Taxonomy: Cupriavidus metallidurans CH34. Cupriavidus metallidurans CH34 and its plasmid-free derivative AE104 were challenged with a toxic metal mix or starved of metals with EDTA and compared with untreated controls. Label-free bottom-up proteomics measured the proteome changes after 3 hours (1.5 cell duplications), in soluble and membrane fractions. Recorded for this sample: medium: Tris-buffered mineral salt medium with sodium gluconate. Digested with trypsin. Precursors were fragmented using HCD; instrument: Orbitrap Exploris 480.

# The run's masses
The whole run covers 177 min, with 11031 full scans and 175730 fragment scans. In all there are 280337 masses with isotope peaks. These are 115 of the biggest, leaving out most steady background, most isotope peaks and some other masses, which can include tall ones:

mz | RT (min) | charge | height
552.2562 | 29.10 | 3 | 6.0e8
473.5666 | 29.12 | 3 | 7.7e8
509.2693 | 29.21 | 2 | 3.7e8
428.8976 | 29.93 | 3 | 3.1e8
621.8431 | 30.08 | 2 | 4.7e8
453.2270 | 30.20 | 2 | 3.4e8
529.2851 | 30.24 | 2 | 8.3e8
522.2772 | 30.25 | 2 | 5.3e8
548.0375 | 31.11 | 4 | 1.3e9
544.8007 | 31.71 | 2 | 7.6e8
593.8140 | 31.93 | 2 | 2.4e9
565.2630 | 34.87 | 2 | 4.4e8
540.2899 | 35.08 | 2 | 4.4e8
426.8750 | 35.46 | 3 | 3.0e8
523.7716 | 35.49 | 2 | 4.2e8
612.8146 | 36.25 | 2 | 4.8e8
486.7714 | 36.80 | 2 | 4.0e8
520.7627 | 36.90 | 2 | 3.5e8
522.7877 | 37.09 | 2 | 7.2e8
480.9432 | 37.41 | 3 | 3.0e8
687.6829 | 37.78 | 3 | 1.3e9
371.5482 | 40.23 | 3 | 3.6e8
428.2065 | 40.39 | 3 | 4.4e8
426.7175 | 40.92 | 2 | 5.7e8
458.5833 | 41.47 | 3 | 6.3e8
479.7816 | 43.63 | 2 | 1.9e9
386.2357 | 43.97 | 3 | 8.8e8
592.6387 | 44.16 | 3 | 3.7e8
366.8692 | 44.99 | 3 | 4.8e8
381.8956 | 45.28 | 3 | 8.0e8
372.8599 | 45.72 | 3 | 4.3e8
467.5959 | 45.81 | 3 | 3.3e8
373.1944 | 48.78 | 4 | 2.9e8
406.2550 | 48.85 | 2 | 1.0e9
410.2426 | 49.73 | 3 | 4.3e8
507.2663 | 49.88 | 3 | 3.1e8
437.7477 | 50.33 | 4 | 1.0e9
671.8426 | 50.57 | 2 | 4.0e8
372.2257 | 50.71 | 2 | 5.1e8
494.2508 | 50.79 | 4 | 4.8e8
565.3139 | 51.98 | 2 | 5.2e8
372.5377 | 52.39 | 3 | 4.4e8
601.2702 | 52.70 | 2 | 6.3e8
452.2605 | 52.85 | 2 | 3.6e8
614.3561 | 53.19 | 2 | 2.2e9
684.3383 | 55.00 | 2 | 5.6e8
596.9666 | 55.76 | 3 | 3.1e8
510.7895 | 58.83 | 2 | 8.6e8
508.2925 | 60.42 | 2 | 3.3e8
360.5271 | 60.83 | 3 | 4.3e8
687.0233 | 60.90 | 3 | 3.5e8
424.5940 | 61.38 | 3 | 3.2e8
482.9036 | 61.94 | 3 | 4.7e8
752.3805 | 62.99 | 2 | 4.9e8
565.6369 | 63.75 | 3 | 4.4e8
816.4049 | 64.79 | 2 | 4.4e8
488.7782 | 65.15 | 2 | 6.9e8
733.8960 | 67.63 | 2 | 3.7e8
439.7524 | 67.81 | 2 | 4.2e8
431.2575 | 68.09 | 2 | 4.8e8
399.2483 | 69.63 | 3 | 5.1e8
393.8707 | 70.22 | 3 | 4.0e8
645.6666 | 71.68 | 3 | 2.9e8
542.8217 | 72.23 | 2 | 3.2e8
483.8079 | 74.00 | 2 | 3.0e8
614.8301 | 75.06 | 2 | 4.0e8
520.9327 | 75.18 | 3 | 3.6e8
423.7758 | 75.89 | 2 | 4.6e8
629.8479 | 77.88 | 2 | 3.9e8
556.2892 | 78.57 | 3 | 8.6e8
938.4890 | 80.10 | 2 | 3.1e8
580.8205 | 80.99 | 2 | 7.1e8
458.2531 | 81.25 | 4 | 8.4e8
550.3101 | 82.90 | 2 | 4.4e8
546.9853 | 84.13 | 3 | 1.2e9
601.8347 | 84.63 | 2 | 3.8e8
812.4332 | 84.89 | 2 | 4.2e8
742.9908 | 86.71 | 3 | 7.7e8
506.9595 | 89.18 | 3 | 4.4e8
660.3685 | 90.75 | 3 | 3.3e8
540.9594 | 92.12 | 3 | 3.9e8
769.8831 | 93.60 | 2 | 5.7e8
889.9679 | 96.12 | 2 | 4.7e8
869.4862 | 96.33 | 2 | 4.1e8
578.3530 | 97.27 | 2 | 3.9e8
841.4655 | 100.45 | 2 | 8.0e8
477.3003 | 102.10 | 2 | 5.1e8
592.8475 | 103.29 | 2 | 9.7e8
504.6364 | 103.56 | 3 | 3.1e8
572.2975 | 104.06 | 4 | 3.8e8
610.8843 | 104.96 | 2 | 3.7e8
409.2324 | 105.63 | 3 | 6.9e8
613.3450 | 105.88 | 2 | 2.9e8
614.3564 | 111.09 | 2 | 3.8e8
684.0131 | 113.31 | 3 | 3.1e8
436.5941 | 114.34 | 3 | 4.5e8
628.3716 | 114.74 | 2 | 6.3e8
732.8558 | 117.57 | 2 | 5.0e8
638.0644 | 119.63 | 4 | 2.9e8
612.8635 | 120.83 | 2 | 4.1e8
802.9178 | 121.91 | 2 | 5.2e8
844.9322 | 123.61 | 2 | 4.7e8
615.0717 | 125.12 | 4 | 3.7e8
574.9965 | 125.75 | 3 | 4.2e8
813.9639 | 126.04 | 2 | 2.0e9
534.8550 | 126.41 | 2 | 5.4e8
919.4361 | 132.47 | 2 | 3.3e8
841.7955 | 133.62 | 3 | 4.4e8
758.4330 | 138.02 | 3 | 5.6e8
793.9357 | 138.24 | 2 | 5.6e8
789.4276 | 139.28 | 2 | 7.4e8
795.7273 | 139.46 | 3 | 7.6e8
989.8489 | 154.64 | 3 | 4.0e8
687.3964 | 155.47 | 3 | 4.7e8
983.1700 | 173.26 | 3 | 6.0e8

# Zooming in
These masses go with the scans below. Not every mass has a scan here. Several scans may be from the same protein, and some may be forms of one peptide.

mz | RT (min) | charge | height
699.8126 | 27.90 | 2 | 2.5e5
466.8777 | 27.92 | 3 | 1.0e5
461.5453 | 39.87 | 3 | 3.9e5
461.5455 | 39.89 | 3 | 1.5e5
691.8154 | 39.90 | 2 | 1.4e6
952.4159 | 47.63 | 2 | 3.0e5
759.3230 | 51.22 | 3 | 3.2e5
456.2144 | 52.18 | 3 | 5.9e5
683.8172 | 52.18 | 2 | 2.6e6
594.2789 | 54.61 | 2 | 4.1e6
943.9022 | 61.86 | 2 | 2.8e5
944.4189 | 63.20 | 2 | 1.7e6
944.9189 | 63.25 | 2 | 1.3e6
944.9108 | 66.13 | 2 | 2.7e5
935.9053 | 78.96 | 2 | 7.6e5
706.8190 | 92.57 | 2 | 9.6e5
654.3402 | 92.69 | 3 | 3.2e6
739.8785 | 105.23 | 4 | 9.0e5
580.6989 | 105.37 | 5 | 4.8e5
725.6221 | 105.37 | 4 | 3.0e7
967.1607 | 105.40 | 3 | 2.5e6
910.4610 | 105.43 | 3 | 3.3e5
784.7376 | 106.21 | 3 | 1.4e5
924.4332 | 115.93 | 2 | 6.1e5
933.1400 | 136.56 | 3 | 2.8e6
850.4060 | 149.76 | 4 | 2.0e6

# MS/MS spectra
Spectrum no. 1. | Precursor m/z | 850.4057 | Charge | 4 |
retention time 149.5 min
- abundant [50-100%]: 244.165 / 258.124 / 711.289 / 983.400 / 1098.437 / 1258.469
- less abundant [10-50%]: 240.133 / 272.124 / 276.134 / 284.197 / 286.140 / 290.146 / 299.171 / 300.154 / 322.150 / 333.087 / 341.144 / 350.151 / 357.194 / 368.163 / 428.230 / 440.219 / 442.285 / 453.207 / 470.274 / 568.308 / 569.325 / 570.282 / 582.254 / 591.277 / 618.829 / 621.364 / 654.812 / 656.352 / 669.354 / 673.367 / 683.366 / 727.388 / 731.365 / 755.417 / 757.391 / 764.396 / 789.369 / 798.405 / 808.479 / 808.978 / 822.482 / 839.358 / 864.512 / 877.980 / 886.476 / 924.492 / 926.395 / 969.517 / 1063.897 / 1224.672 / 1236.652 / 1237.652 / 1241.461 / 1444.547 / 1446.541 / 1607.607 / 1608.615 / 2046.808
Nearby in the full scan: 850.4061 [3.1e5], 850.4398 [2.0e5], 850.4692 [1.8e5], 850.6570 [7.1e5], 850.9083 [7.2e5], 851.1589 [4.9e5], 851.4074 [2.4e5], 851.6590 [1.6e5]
Sequences that fit: {"LVAWVADIAALTKPDQVYWC[Carbamidomethyl]DGSQEEYDR": "confident, 99%"}
Identified fragments: internal-AW (258.124); b3 (284.197); internal-VAD (286.140); y2 (290.146); internal-ADI (300.154); internal-C[Carbamidomethyl]DG (333.087); internal-PDQ (341.144); internal-YW (350.151); internal-VAW (357.194); internal-AWVA (428.230); a4 (442.285); y3 (453.207); b4 (470.274); y4 (582.254); y5 (711.289); b7 (755.417); y6 (839.358); y7 (926.395); b18-NH3^2+ (969.517); y8 (983.400); y9 (1098.437); y10-NH3 (1241.461); y10 (1258.469); y11 (1444.547); y12 (1607.607); y12 iso1 (1608.615); y16 (2046.808)

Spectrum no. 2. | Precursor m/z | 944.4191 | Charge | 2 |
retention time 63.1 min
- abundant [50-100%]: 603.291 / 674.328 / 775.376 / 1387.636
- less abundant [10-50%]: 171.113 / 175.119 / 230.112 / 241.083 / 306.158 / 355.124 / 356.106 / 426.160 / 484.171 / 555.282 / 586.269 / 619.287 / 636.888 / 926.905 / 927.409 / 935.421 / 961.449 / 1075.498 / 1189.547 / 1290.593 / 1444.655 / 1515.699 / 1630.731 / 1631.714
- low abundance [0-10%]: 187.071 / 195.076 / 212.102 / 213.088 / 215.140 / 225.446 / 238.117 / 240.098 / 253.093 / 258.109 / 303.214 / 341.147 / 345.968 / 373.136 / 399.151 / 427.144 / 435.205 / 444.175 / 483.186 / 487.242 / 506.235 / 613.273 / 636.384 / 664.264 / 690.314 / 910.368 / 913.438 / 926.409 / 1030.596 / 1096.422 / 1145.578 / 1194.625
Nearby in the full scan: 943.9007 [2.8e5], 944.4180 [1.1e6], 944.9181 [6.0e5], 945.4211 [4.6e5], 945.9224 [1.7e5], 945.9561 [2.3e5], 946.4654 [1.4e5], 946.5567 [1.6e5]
Sequences that fit: {"QEDAGPTNNWTAPAEMR": "confident, 99%"}
Identified fragments: y1 (175.119); internal-DA (187.071); a2 (230.112); b2-H2O (240.098); b2-NH3 (241.083); b2 (258.109); y2 (306.158); internal-DAGP (341.147); b3-H2O (355.124); b3-NH3 (356.106); b3 (373.136); b4-H2O (426.160); b4-NH3 (427.144); y3 (435.205); b4 (444.175); b5-H2O (483.186); b5-NH3 (484.171); y4 (506.235); y5-NH3 (586.269); y5 (603.291); internal-PTNNW (613.273); y6 (674.328); y7 (775.376); b9-NH3 (910.368); p-H2O^2+ (935.421); y8 (961.449); y9 (1075.498); b10-NH3 (1096.422); y10 (1189.547); y11 (1290.593); y12 (1387.636); y13 (1444.655); y14 (1515.699); y15 (1630.731)

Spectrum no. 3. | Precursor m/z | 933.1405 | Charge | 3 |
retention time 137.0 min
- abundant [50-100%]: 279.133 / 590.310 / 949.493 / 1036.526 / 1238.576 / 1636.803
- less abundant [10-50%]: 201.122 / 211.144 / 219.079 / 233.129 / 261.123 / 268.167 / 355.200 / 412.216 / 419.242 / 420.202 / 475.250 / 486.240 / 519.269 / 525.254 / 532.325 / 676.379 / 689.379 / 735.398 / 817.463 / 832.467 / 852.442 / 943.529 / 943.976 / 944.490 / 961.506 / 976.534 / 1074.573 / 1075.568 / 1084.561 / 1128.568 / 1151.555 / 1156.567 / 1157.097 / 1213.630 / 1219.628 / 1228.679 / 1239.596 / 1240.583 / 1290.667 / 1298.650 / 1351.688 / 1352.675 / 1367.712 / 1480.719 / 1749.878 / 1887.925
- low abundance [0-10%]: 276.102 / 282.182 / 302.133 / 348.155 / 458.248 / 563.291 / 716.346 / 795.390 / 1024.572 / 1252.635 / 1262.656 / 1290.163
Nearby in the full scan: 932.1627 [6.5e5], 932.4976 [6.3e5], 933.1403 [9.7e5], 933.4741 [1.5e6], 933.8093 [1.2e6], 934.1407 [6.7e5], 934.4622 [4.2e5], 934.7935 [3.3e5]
Sequences that fit: {"SMGPLGSPIAHIGVELSDSPYVAVNMR": "confident, 99%"}
Identified fragments: internal-LS (201.122); internal-PL (211.144); b2 (219.079); internal-PY-CO (233.129); internal-PY (261.123); internal-GPL (268.167); b3 (276.102); internal-PIA (282.182); internal-SPY (348.155); internal-PLGS (355.200); internal-PIAH (419.242); y3 (420.202); y8^2+ (475.250); b5 (486.240); y4 (519.269); b6-H2O (525.254); internal-PIAHI (532.325); y5 (590.310); y6 (689.379); y7 (852.442); y17^2+ (943.976); y8 (949.493); y9 (1036.526); y20-H2O^2+ (1075.568); y20^2+ (1084.561); y10 (1151.555); y11 (1238.576); y24-H2O^2+ (1252.635); y25^2+ (1290.163); y25^2+ iso1 (1290.667); y12 (1351.688); y13 (1480.719); y15 (1636.803); y16 (1749.878)

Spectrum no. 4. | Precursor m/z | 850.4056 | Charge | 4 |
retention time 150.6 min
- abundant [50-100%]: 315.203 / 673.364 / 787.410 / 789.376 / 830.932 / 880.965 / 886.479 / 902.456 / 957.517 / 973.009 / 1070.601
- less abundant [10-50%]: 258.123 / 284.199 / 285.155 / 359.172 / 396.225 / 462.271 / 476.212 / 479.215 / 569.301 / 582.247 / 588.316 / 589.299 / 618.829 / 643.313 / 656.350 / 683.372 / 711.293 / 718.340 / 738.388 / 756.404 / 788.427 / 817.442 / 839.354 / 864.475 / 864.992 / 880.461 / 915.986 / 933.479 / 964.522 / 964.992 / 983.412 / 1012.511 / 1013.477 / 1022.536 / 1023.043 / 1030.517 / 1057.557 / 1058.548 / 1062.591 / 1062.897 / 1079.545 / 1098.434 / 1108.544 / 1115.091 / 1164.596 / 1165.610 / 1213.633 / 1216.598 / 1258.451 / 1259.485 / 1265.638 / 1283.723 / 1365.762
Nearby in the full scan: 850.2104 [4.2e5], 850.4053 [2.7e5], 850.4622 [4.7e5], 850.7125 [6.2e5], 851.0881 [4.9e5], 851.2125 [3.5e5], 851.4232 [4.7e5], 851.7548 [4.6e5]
Same precursor as scan 1. Recurring here: that scan's b3, y4, y5, y6, y8, y9 and y10.
Sequences that fit: {"LVAWVADIAALTKPDQVYWC[Carbamidomethyl]DGSQEEYDR": "probable, 90%"}
Identified fragments: b3 (284.199); y4 (582.247); y5 (711.293); y6 (839.354); y8 (983.412); y9 (1098.434); y10 (1258.451)
Probably co-isolated: FLQQAIDYEVQWQIAEIEDGR [z=3] - y4 (476.212); b5 (588.316); y6 (718.340); y7 (789.376); y8 (902.456); y9 (1030.517); y10 (1216.598)

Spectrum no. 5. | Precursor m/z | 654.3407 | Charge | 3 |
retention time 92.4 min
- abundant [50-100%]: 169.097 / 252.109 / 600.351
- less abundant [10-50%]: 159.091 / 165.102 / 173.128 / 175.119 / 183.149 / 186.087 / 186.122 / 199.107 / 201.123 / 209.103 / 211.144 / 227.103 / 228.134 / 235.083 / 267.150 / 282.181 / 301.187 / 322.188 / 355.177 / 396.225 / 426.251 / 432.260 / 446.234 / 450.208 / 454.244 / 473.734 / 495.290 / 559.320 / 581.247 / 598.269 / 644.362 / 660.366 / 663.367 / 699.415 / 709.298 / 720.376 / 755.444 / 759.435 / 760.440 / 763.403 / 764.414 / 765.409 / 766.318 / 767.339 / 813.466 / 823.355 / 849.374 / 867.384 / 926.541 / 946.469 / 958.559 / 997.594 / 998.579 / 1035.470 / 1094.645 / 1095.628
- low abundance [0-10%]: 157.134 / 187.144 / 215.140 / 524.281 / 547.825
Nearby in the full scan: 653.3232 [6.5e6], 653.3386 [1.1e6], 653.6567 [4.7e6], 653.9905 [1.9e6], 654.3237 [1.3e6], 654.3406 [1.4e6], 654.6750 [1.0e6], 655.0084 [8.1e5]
Sequences that fit: {"NHPTMQGTPALNVPAWVK": "confident, 99%"}
Identified fragments: Imm-W (159.091); b2-NH3 (235.083); b2 (252.109); internal-PAL (282.181); internal-PAW (355.177); internal-PALN (396.225); y3 (432.260); b4 (450.208); internal-VPAW (454.244); internal-PALNV (495.290); y10^2+ (547.825); b5 (581.247); y5 (600.351); y6 (699.415); b6 (709.298); b7 (766.318); y7 (813.466); b8-H2O (849.374); b8 (867.384); y8 (926.541); y9 (997.594); b10 (1035.470); y10 (1094.645)

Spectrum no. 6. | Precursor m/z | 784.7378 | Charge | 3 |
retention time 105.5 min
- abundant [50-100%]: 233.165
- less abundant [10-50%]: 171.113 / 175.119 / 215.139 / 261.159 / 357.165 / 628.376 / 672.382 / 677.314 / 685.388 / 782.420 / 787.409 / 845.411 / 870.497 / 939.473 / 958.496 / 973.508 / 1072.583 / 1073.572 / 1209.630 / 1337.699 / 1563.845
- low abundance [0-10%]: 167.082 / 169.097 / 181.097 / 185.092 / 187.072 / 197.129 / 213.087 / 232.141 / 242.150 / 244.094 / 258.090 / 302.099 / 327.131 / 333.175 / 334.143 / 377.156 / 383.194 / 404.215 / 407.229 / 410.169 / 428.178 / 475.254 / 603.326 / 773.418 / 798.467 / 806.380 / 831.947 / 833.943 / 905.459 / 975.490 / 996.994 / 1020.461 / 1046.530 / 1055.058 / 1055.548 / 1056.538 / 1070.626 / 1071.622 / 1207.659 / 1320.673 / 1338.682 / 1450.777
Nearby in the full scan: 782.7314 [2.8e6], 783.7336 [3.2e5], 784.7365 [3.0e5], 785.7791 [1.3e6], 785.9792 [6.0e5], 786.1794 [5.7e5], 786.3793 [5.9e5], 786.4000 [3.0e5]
Sequences that fit: {"LGADGEFVPC[Carbamidomethyl]VHTVGKPLAAGEK": "confident, 99%"}
Identified fragments: b2 (171.113); b3 (242.150); internal-GAD (244.094); internal-DGE (302.099); y3 (333.175); y4 (404.215); y5 (475.254); y7 (685.388); y15-H2O^2+ (773.418); y15^2+ (782.420); y16^2+ (831.947); y9 (870.497); b18^2+ (939.473); y11 (1070.626); y11 iso1 (1071.622); y12 (1207.659); y15 (1563.845)

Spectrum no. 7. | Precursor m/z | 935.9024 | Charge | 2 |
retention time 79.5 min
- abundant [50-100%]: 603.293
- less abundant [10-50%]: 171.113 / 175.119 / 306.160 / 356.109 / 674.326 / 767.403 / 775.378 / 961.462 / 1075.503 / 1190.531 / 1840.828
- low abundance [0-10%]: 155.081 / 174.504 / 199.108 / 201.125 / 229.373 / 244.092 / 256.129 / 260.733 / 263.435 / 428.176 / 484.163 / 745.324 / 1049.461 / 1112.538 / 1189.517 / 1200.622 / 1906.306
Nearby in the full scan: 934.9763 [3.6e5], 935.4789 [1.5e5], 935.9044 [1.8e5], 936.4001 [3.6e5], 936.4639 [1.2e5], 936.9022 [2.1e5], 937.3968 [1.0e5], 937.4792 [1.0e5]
Compared with scan 2, this peptide measures about 17.03 Da lighter. Recurring here: scan 2's y1, y2, y5, y6, y7, y8 and y9. Moved by the same mass: scan 2's b3 to 356.109.
Sequences that fit: {"[Gln->pyro-Glu]-QEDAGPTNNWTAPAEMR": "confident, 99%"}
Identified fragments: internal-GP (155.081); internal-PT-CO (171.113); y1 (175.119); internal-PT (199.108); internal-DAG (244.092); internal-GPT (256.129); y2 (306.160); b3 (356.109); b5 (484.163); y5 (603.293); y6 (674.326); y7 (775.378); y8 (961.462); y9 (1075.503)

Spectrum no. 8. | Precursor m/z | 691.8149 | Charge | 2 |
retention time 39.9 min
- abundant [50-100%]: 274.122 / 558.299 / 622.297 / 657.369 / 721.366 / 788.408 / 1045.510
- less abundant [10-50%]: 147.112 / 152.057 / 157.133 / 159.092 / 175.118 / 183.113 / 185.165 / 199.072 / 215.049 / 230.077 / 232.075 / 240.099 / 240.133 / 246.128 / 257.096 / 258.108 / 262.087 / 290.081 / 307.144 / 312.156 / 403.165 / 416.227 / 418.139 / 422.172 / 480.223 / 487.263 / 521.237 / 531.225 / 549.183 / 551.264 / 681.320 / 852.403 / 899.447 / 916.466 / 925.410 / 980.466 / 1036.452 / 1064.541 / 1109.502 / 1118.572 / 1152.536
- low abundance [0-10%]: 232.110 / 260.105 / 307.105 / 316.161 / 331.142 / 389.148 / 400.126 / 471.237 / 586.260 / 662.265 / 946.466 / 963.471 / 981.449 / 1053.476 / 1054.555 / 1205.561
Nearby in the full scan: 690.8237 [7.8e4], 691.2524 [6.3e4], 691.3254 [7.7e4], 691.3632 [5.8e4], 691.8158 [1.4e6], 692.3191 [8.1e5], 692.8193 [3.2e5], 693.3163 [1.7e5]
Sequences that fit: {"LC[Carbamidomethyl]EQMVAAGTM[Oxidation]R": "confident, 99%"}
Identified fragments: y1 (175.118); a2 (246.128); b2 (274.122); internal-EQM (389.148); internal-C[Carbamidomethyl]EQ-H2O (400.126); b3 (403.165); y4-CH4SO (416.227); internal-C[Carbamidomethyl]EQ (418.139); y4 (480.223); y5-CH4SO (487.263); b4 (531.225); internal-C[Carbamidomethyl]EQM (549.183); y5 (551.264); y6-CH4SO (558.299); y6 (622.297); y7-CH4SO (657.369); b5 (662.265); y7 (721.366); y8-CH4SO (788.408); y8 (852.403); y9-CH4SO (916.466); y9 (980.466); y10-CH4SO (1045.510); y10 (1109.502)
Probably co-isolated: AC[Carbamidomethyl]VQSSMVVDC[Carbamidomethyl]K [z=2] - y1 (147.112); b2 (232.075); y2 (307.144); b3 (331.142); y3 (422.172); y4 (521.237); y8 (925.410); y9 (1053.476); y10 (1152.536)

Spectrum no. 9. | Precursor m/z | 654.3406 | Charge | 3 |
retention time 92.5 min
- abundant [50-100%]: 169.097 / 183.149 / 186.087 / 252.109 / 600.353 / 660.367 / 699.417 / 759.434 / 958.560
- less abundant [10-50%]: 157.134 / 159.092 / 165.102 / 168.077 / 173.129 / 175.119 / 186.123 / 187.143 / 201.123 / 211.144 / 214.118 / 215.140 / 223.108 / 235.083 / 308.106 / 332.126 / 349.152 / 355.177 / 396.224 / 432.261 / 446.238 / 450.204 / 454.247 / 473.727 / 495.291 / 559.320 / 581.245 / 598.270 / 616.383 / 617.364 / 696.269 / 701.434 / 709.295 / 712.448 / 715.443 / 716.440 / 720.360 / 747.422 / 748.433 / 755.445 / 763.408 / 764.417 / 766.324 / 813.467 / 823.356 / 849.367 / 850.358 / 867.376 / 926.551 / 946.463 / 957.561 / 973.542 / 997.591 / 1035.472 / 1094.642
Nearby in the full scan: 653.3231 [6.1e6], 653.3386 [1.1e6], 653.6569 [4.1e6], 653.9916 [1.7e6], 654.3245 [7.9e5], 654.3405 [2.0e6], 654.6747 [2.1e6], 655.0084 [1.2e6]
The same precursor as scan 5 and at about the same time. Recurring here: that scan's b10, y3, y5, y6, y7, y8, y9 and y10.
Sequences that fit: {"NHPTMQGTPALNVPAWVK": "confident, 99%"}
Identified fragments: Imm-W (159.092); b2-NH3 (235.083); b2 (252.109); internal-PAW (355.177); internal-PALN (396.224); y3 (432.261); b4 (450.204); internal-VPAW (454.247); internal-PALNV (495.291); b5 (581.245); y5 (600.353); y6 (699.417); b6 (709.295); b7 (766.324); y7 (813.467); b8-H2O (849.367); b8-NH3 (850.358); b8 (867.376); y8 (926.551); y9 (997.591); b10 (1035.472); y10 (1094.642)

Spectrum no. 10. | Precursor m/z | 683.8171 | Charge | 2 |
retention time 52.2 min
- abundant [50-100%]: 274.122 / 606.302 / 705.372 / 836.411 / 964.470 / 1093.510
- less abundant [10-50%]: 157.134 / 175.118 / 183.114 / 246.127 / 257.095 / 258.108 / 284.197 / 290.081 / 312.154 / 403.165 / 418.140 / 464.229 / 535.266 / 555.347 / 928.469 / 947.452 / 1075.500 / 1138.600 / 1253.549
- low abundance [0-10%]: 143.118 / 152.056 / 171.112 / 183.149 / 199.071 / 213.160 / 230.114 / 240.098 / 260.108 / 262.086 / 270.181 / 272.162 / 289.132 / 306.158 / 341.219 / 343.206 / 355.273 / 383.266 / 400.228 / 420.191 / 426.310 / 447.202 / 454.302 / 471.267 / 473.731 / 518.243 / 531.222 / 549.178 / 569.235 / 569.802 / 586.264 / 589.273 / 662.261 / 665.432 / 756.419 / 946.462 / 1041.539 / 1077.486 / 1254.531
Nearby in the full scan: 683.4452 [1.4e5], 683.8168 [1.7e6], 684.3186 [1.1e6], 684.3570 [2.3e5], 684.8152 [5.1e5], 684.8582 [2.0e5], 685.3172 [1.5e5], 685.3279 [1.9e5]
Against scan 8, this peptide measures about 16.00 Da lighter. The peaks in common include scan 8's b2, b3, b4, b5 and y1. Moved by the same mass: that scan's y4 to 464.229, y5 to 535.266, y6 to 606.302, y7 to 705.372, y8 to 836.411.
Sequences that fit: {"LC[Carbamidomethyl]EQMVAAGTMR": "confident, 99%"}
Identified fragments: internal-VA-CO (143.118); internal-VA (171.112); y1 (175.118); internal-AGT (230.114); internal-EQ-H2O (240.098); a2 (246.127); internal-EQ (258.108); internal-QM (260.108); internal-C[Carbamidomethyl]E-CO (262.086); b2 (274.122); y2-NH3 (289.132); internal-C[Carbamidomethyl]E (290.081); y2 (306.158); b3 (403.165); internal-C[Carbamidomethyl]EQ (418.140); y4-NH3 (447.202); y4 (464.229); y9-H2O^2+ (473.731); y5-NH3 (518.243); b4 (531.222); y5 (535.266); internal-C[Carbamidomethyl]EQM (549.178); y6-NH3 (589.273); y6 (606.302); b5 (662.261); y7 (705.372); y8 (836.411); y9-H2O (946.462); y9-NH3 (947.452); y9 (964.470); y10-H2O (1075.500); y10 (1093.510); y11 (1253.549)

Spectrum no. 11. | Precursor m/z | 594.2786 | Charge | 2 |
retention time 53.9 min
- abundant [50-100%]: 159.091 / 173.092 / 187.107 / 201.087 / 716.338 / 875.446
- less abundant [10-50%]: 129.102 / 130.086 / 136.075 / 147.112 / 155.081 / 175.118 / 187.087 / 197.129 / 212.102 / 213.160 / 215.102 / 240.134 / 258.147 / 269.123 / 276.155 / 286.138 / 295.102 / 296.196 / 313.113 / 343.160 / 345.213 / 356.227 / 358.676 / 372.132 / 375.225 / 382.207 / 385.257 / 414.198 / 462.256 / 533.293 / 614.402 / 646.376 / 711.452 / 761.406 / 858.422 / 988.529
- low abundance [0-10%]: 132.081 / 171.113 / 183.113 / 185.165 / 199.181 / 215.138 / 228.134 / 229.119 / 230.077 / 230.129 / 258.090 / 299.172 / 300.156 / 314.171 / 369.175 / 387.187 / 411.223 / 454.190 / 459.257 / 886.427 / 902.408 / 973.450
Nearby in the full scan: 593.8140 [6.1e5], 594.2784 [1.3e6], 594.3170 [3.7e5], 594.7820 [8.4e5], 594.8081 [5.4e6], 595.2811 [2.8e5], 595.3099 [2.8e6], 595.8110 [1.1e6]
Sequences that fit: {"DVAWPC[Carbamidomethyl]NPTK": "confident, 99%"}
Identified fragments: y1-H2O (129.102); y1-NH3 (130.086); y1 (147.112); Imm-W (159.091); a2 (187.107); b2 (215.102); a3 (258.147); b3 (286.138); y3 (345.213); y6^2+ (358.676); internal-PC[Carbamidomethyl]N (372.132); y4 (459.257); y6 (716.338); y7 (902.408); y8 (973.450)
Probably co-isolated: AELNDLASVEK [z=2] - b2 (201.087); y2 (276.155); b3 (314.171); y3 (375.225); y4 (462.256); y5 (533.293); y6 (646.376); y7 (761.406); y8 (875.446); y9 (988.529)

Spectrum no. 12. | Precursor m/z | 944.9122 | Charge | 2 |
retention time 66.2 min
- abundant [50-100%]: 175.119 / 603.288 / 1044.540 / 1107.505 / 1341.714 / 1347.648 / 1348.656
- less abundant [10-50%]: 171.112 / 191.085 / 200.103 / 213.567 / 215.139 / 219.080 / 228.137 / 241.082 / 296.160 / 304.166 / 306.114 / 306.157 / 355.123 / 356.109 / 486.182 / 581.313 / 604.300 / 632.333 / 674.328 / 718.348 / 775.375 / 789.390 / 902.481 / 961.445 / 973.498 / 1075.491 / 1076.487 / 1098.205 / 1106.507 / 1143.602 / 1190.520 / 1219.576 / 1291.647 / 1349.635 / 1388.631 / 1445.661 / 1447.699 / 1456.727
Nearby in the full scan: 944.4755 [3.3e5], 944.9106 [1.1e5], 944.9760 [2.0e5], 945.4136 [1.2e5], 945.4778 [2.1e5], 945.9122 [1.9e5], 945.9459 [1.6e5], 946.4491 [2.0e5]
Relative to scan 2, this peptide measures about 0.99 Da heavier. Shared peaks include scan 2's y1, y2, y5, y6, y7 and y8. Moved by the same mass: that scan's y9 to 1076.487, y10 to 1190.520, y12 to 1388.631, y13 to 1445.661.
Sequences that fit: {"QEDAGPTNN[Deamidated]WTAPAEMR": "likely, 70%", "QEDAGPTN[Deamidated]NWTAPAEMR": "unlikely, 30%"}
Same sequence; the site is what is uncertain.
Identified fragments, assuming the first: y1 (175.119); b2-NH3 (241.082); y2 (306.157); b3-H2O (355.123); b3-NH3 (356.109); y5 (603.288); y6 (674.328); y7 (775.375); y8 (961.445); y9 (1076.487); y10 (1190.520); y12 (1388.631); y13 (1445.661)

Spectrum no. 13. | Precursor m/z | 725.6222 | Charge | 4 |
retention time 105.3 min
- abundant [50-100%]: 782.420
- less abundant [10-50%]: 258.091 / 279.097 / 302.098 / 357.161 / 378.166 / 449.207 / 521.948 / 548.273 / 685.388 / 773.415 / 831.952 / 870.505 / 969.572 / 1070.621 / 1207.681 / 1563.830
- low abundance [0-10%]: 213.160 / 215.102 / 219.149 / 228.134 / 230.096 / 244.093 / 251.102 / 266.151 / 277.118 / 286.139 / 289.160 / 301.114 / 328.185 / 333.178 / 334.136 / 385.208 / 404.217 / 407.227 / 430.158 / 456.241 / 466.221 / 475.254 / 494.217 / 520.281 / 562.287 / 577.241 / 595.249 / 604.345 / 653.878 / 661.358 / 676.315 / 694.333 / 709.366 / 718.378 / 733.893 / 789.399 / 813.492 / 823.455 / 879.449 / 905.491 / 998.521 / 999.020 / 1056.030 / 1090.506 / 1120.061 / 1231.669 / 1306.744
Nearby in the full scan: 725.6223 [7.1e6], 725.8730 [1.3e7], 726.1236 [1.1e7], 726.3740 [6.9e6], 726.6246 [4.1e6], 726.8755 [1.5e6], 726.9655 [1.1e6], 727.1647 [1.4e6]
Against scan 6, the neutral mass is about 547.27 Da heavier. Shared peaks include that scan's y5, y7, y9, y11, y12, y15, y15^2+ and y16^2+. Shifted by that mass: scan 6's b2 to 718.378 (b7 here).
Sequences that fit: {"AVYDVLGADGEFVPC[Carbamidomethyl]VHTVGKPLAAGEK": "confident, 99%"}
Identified fragments: internal-VL (213.160); internal-DV (215.102); internal-PC[Carbamidomethyl]-CO (230.096); internal-GAD (244.093); internal-YD-CO (251.102); internal-PC[Carbamidomethyl] (258.091); internal-EF (277.118); internal-YD (279.097); internal-GADG (301.114); internal-DGE (302.098); internal-DVL (328.185); y3 (333.178); internal-VPC[Carbamidomethyl] (357.161); internal-VYD (378.166); internal-DVLG (385.208); y4 (404.217); b4 (449.207); y5 (475.254); internal-PC[Carbamidomethyl]VH (494.217); y15^3+ (521.948); b5 (548.273); y12^2+ (604.345); y13^2+ (653.878); b6 (661.358); y7 (685.388); internal-PC[Carbamidomethyl]VHTV (694.333); b7 (718.378); y14^2+ (733.893); y15-H2O^2+ (773.415); y15^2+ (782.420); y8 (813.492); y16^2+ (831.952); y9 (870.505); y17^2+ (905.491); y10 (969.572); y19^2+ (998.521); y19^2+ iso1 (999.020); y20^2+ (1056.030); y11 (1070.621); b11 (1090.506); y22^2+ (1120.061); y12 (1207.681); y13 (1306.744); y15 (1563.830)

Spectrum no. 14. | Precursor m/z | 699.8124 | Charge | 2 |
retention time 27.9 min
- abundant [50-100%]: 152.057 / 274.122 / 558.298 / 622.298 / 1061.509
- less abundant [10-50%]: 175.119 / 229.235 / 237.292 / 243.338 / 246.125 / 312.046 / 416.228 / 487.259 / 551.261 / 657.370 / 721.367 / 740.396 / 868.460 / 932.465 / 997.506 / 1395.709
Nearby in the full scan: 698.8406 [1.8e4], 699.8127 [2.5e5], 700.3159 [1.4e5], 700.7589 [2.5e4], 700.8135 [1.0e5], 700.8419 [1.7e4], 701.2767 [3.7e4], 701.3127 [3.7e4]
Compared with scan 8, this peptide measures about 16.00 Da heavier. The peaks in common include scan 8's b2, y1, y5, y6 and y7.
Sequences that fit: {"LC[Carbamidomethyl]EQM[Oxidation]VAAGTM[Oxidation]R": "probable, 90%"}
Identified fragments: y1 (175.119); a2 (246.125); b2 (274.122); y4-CH4SO (416.228); y5 (551.261); y6-CH4SO (558.298); y6 (622.298); y7-CH4SO (657.370); y7 (721.367); y9-CH4SO (932.465); y10-CH4SO (1061.509)

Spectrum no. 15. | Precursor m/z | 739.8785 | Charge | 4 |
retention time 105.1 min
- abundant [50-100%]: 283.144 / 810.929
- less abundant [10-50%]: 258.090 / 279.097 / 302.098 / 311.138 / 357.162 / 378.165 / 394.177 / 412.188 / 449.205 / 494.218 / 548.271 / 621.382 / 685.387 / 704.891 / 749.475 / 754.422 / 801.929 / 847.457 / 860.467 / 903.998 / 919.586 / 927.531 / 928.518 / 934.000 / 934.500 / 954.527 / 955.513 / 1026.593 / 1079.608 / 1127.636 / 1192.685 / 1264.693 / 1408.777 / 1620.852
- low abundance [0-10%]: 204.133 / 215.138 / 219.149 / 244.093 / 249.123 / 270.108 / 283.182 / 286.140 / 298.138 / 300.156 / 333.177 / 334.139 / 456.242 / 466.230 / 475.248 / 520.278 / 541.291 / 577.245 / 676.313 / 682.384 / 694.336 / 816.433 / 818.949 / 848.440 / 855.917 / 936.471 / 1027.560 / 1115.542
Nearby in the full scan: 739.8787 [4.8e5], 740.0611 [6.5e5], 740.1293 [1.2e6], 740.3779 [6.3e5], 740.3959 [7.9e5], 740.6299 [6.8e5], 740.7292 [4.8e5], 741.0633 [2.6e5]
Sequences that fit: {"AVYDVLGADGEFVPC[Carbamidomethyl]VHTVGK[Carbamidomethyl]PLAAGEK": "possible, 40%"}
Identified fragments: internal-GAD (244.093); internal-DGE (302.098); y3 (333.177); internal-GEF (334.139); internal-VYD (378.165); b4 (449.205); y5 (475.248); internal-PC[Carbamidomethyl]VH (494.218); a5 (520.278); b5 (548.271); y13^2+ (682.384); y7 (685.387); internal-PC[Carbamidomethyl]VHTV (694.336); y15-H2O^2+ (801.929); y15^2+ (810.929); y16^2+ (860.467); y9 (927.531); y17^2+ (934.000); y17^2+ iso1 (934.500); y10 (1026.593); y11 (1127.636); y12 (1264.693); y15 (1620.852)

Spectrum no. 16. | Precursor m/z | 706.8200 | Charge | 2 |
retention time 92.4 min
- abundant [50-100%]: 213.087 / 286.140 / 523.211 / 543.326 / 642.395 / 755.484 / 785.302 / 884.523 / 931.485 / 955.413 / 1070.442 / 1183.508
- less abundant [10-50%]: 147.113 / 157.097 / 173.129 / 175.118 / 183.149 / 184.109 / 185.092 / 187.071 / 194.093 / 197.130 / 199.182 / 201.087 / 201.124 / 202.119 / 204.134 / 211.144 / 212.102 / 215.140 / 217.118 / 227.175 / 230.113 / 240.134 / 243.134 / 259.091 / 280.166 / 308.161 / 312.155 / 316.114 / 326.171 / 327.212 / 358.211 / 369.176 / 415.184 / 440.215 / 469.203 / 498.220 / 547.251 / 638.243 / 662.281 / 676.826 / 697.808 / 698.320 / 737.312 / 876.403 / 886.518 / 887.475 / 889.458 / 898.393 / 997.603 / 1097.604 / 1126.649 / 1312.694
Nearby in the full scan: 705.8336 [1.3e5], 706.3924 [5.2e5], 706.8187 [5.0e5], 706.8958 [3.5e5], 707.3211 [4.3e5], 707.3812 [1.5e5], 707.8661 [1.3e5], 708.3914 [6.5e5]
Sequences that fit: {"QTLN[Deamidated]GLFDGC[Carbamidomethyl]MR": "probable, 90%"}
Identified fragments: y1 (175.118); a2 (202.119); b2-H2O (212.102); b2-NH3 (213.087); b2 (230.113); internal-LN[Deamidated]G (286.140); b3-NH3 (326.171); b4-H2O (440.215); y8-H2O^2+ (469.203); b5-NH3 (498.220); y4 (523.211); y5 (638.243); p-H2O^2+ (697.808); y6 (785.302); y7 (898.393); y8 (955.413); y9 (1070.442); y10 (1183.508)

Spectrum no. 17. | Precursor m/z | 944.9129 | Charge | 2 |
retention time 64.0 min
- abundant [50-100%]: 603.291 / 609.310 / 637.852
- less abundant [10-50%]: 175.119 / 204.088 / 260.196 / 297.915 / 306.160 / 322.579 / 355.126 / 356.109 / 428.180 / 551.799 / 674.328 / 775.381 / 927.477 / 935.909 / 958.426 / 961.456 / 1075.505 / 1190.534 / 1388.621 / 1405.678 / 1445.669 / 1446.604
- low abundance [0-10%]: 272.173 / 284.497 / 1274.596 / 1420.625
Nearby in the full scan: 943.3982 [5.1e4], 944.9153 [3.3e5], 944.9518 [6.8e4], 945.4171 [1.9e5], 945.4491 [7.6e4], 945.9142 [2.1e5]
Compared with scan 2, the neutral mass is about 0.99 Da heavier. Recurring here: that scan's y1, y2, y5, y6, y7, y8 and y9. Moved by the same mass: scan 2's y10 to 1190.534, y12 to 1388.621, y13 to 1445.669.
Sequences that fit: {"QEDAGPTN[Deamidated]NWTAPAEMR": "probable, 95%"}
Identified fragments: y1 (175.119); y2 (306.160); b3-H2O (355.126); b3-NH3 (356.109); internal-PTN[Deamidated]N (428.180); y5 (603.291); y6 (674.328); y7 (775.381); p-H2O^2+ (935.909); y8 (961.456); y9 (1075.505); y10 (1190.534); y12 (1388.621); y13 (1445.669)

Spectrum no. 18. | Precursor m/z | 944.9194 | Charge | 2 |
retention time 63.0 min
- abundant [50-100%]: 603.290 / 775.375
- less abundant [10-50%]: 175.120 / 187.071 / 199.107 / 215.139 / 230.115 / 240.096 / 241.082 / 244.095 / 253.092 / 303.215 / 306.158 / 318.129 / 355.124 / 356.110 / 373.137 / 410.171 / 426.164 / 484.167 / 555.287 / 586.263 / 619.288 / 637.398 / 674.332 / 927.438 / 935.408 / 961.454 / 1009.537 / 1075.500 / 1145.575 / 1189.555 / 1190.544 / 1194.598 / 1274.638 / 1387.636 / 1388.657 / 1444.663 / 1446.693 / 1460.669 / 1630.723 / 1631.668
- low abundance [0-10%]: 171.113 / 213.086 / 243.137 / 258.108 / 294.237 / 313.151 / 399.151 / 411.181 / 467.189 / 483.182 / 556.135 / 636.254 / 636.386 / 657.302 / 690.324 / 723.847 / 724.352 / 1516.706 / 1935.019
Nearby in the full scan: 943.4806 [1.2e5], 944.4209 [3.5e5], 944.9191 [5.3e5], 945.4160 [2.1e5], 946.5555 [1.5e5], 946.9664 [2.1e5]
Sequences that fit: {"QEDAGPTNNWTAPAEMR selected as M+1": "confident, 99%"}
Identified fragments: internal-PT-CO (171.113); y1 (175.120); internal-DA (187.071); internal-PT (199.107); a2 (230.115); b2-H2O (240.096); b2-NH3 (241.082); internal-DAG (244.095); b2 (258.108); y2 (306.158); internal-PTN (313.151); b3-H2O (355.124); b3-NH3 (356.110); b3 (373.137); b4-H2O (426.164); b5-H2O (483.182); b5-NH3 (484.167); y5-NH3 (586.263); y5 (603.290); y6-NH3 (657.302); y6 (674.332); y7 (775.375); p-H2O^2+ (935.408); y8 (961.454); y9 (1075.500); y10 (1189.555); y12 (1387.636); y13 (1444.663); y15 (1630.723)

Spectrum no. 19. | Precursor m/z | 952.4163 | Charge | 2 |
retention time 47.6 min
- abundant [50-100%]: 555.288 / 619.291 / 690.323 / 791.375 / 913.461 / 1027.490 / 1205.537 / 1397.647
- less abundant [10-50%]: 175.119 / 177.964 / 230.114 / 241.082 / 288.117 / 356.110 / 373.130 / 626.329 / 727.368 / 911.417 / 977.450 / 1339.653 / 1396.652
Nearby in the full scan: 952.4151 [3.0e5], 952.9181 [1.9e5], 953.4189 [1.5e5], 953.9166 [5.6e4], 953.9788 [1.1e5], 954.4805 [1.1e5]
Compared with scan 2, this peptide measures about 15.99 Da heavier. Recurring here: that scan's y1. Shifted by that mass: scan 2's y5 to 619.291, y6 to 690.323, y7 to 791.375, y8 to 977.450, y10 to 1205.537.
Sequences that fit: {"QEDAGPTNNWTAPAEM[Oxidation]R": "probable, 90%"}
Identified fragments: y1 (175.119); a2 (230.114); b2-NH3 (241.082); b3-NH3 (356.110); y5-CH4SO (555.288); y5 (619.291); y6-CH4SO (626.329); y6 (690.323); y7-CH4SO (727.368); y7 (791.375); y8 (977.450); y9-CH4SO (1027.490); y10 (1205.537); y13-CH4SO (1396.652); y13-CH4SO iso1 (1397.647)

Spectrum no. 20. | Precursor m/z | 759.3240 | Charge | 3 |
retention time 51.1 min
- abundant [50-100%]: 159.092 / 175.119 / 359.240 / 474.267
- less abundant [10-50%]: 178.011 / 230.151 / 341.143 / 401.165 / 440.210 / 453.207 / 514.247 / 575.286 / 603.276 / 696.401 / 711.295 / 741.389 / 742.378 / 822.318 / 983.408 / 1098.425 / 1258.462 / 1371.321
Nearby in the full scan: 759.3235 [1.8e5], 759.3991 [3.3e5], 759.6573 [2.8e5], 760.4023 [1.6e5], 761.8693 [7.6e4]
Compared with scan 4, this peptide measures about 1122.64 Da lighter. The peaks in common include scan 4's y5, y8, y9 and y10.
Sequences that fit: {"TKPDQVYWC[Carbamidomethyl]DGSQEEYDR": "probable, 90%"}
Identified fragments: Imm-W (159.092); y1 (175.119); b2 (230.151); internal-PDQ (341.143); internal-PDQV (440.210); y3 (453.207); internal-PDQVY (603.276); y5 (711.295); y6-NH3 (822.318); y8 (983.408); y9 (1098.425); y10 (1258.462)

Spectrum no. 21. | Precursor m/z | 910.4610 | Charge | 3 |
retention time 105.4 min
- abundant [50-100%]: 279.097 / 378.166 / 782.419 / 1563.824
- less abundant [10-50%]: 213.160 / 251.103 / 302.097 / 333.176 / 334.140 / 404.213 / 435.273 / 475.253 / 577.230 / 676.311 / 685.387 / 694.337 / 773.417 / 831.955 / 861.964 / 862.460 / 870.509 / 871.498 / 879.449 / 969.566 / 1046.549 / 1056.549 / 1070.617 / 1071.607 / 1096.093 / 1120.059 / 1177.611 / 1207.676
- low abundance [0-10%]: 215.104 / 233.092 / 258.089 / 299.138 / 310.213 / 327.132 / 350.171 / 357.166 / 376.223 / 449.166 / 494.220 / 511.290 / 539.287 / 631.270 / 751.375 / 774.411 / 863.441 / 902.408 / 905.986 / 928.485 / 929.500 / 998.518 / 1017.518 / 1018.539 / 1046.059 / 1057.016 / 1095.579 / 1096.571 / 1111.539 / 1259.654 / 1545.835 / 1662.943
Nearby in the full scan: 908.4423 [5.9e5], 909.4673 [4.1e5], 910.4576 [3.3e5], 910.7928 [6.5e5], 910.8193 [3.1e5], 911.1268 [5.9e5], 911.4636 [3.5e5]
Compared with scan 13, this peptide measures about 170.10 Da lighter. The peaks in common include that scan's y10, y11, y12, y15, y15^2+, y16^2+, y19^2+ and y22^2+. Moved by the same mass: scan 13's b5 to 378.166 (b3 here).
Sequences that fit: {"YDVLGADGEFVPC[Carbamidomethyl]VHTVGKPLAAGEK": "confident, 99%"}
Identified fragments: internal-VL (213.160); internal-DV (215.104); a2 (251.103); internal-PC[Carbamidomethyl] (258.089); b2 (279.097); internal-DGE (302.097); y3 (333.176); internal-GEF (334.140); a3 (350.171); b3 (378.166); y4 (404.213); internal-DGEF (449.166); y5 (475.253); internal-PC[Carbamidomethyl]VH (494.220); y7 (685.387); internal-PC[Carbamidomethyl]VHTV (694.337); y15-H2O^2+ (773.417); y15^2+ (782.419); y16^2+ (831.955); y9 (870.509); y10 (969.566); y19^2+ (998.518); y11 (1070.617); y22-NH3^2+ (1111.539); y22^2+ (1120.059); y12 (1207.676); y15 (1563.824)

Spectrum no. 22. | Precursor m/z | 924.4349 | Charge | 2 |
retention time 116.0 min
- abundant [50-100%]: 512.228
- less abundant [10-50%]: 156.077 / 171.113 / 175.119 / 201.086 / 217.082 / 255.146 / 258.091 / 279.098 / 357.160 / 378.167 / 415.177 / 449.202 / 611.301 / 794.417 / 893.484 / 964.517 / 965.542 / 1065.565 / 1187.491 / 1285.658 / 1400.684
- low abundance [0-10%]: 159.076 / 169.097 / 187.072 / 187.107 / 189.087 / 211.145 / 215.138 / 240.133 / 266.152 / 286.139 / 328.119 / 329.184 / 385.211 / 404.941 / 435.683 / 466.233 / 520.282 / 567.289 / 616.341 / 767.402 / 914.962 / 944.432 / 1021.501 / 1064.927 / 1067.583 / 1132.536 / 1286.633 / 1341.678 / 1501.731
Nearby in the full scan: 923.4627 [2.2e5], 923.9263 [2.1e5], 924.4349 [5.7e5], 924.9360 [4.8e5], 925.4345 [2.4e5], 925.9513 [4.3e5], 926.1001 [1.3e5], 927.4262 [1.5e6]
Against scan 13, the neutral mass is about 1051.60 Da lighter. Recurring here: scan 13's b4. Moved by the same mass: scan 13's y12 to 156.077 (y1 here), y13 to 255.146 (y2 here), y15 to 512.228 (y4 here).
Sequences that fit: {"AVYDVLGADGEFVPC[Carbamidomethyl]VH": "confident, 99%"}
Identified fragments: y1 (156.077); b2 (171.113); y2 (255.146); internal-VPC[Carbamidomethyl] (357.160); internal-VYD (378.167); internal-DVLG (385.211); y3 (415.177); b4 (449.202); y4 (512.228); y5 (611.301); y8 (944.432)
Probably co-isolated: TDETDGYTAVQVTFGSR [z=2] - y1 (175.119); b2 (217.082); y5 (567.289); y7 (794.417); y8 (893.484); y9 (964.517); y10 (1065.565); y12 (1285.658); y13 (1400.684); y14 (1501.731)

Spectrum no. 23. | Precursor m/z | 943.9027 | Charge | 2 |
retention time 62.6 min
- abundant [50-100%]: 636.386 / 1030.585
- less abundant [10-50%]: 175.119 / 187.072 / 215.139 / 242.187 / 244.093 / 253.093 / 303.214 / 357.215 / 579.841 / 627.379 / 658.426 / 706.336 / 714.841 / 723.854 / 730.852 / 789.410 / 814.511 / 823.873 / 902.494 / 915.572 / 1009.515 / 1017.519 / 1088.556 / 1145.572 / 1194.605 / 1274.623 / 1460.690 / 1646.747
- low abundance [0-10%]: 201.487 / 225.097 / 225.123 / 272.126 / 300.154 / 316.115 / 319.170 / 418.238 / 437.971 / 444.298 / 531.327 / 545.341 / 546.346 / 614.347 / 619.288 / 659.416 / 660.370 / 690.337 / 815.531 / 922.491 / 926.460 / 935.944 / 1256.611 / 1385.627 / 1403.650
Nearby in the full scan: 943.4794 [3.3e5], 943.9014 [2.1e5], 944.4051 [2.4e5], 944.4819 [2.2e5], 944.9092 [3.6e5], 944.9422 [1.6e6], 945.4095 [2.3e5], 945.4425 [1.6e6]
Against scan 7, the neutral mass is about 16.00 Da heavier. Shared peaks include scan 7's y1. Shifted by that mass: scan 7's y5 to 619.288, y6 to 690.337.
Sequences that fit: {"[Gln->pyro-Glu]-QEDAGPTNNWTAPAEM[Oxidation]R": "probable, 90%"}
Identified fragments: y1 (175.119); y5 (619.288); y6 (690.337); y13^2+ (730.852); y15^2+ (823.873); y12-H2O (1385.627); y12 (1403.650); y13 (1460.690); y15 (1646.747)

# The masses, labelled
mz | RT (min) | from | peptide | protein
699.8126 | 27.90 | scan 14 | LC[Carbamidomethyl]EQM[Oxidation]VAAGTM[Oxidation]R | pckG
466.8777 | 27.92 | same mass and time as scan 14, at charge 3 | LC[Carbamidomethyl]EQM[Oxidation]VAAGTM[Oxidation]R | pckG
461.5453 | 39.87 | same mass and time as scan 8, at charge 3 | LC[Carbamidomethyl]EQMVAAGTM[Oxidation]R | pckG
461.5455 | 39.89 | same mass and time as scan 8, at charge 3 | LC[Carbamidomethyl]EQMVAAGTM[Oxidation]R | pckG
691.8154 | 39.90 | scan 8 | LC[Carbamidomethyl]EQMVAAGTM[Oxidation]R | pckG
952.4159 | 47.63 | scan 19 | QEDAGPTNNWTAPAEM[Oxidation]R | pckG
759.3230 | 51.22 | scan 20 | TKPDQVYWC[Carbamidomethyl]DGSQEEYDR | pckG
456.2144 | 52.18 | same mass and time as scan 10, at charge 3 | LC[Carbamidomethyl]EQMVAAGTMR | pckG
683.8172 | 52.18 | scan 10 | LC[Carbamidomethyl]EQMVAAGTMR | pckG
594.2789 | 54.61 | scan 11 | DVAWPC[Carbamidomethyl]NPTK | pckG
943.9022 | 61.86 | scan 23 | [Gln->pyro-Glu]-QEDAGPTNNWTAPAEM[Oxidation]R | pckG
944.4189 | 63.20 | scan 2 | QEDAGPTNNWTAPAEMR | pckG
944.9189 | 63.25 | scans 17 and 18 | QEDAGPTNNWTAPAEMR selected as M+1 | pckG
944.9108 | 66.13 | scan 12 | QEDAGPTNN[Deamidated]WTAPAEMR (site uncertain) | pckG
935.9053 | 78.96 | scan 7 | [Gln->pyro-Glu]-QEDAGPTNNWTAPAEMR | pckG
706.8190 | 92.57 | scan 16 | QTLN[Deamidated]GLFDGC[Carbamidomethyl]MR | pckG
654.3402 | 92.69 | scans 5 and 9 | NHPTMQGTPALNVPAWVK | pckG
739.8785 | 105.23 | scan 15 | AVYDVLGADGEFVPC[Carbamidomethyl]VHTVGK[Carbamidomethyl]PLAAGEK (only a guess) | pckG, if the peptide is right
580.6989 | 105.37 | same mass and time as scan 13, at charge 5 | AVYDVLGADGEFVPC[Carbamidomethyl]VHTVGKPLAAGEK | pckG
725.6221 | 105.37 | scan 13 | AVYDVLGADGEFVPC[Carbamidomethyl]VHTVGKPLAAGEK | pckG
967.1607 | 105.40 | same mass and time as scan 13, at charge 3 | AVYDVLGADGEFVPC[Carbamidomethyl]VHTVGKPLAAGEK | pckG
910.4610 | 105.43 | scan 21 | YDVLGADGEFVPC[Carbamidomethyl]VHTVGKPLAAGEK | pckG
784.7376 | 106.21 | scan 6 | LGADGEFVPC[Carbamidomethyl]VHTVGKPLAAGEK | pckG
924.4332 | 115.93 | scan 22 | AVYDVLGADGEFVPC[Carbamidomethyl]VH | pckG
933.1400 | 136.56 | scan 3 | SMGPLGSPIAHIGVELSDSPYVAVNMR | pckG
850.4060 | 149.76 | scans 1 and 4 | LVAWVADIAALTKPDQVYWC[Carbamidomethyl]DGSQEEYDR | pckG

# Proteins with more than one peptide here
- Scans 1, 2, 3, 4, 5, 6, 7, 8, 9, 10, 11, 12, 13, 14, 16, 17, 18, 19, 20, 21, 22 and 23: 12 peptides of Phosphoenolpyruvate carboxykinase [GTP] (pckG, Q1LHC7). These scans cover residues 2-19, 23-63, 97-125, 135-161 and 169-206 of its 618 residues. Scan 15 may belong here too.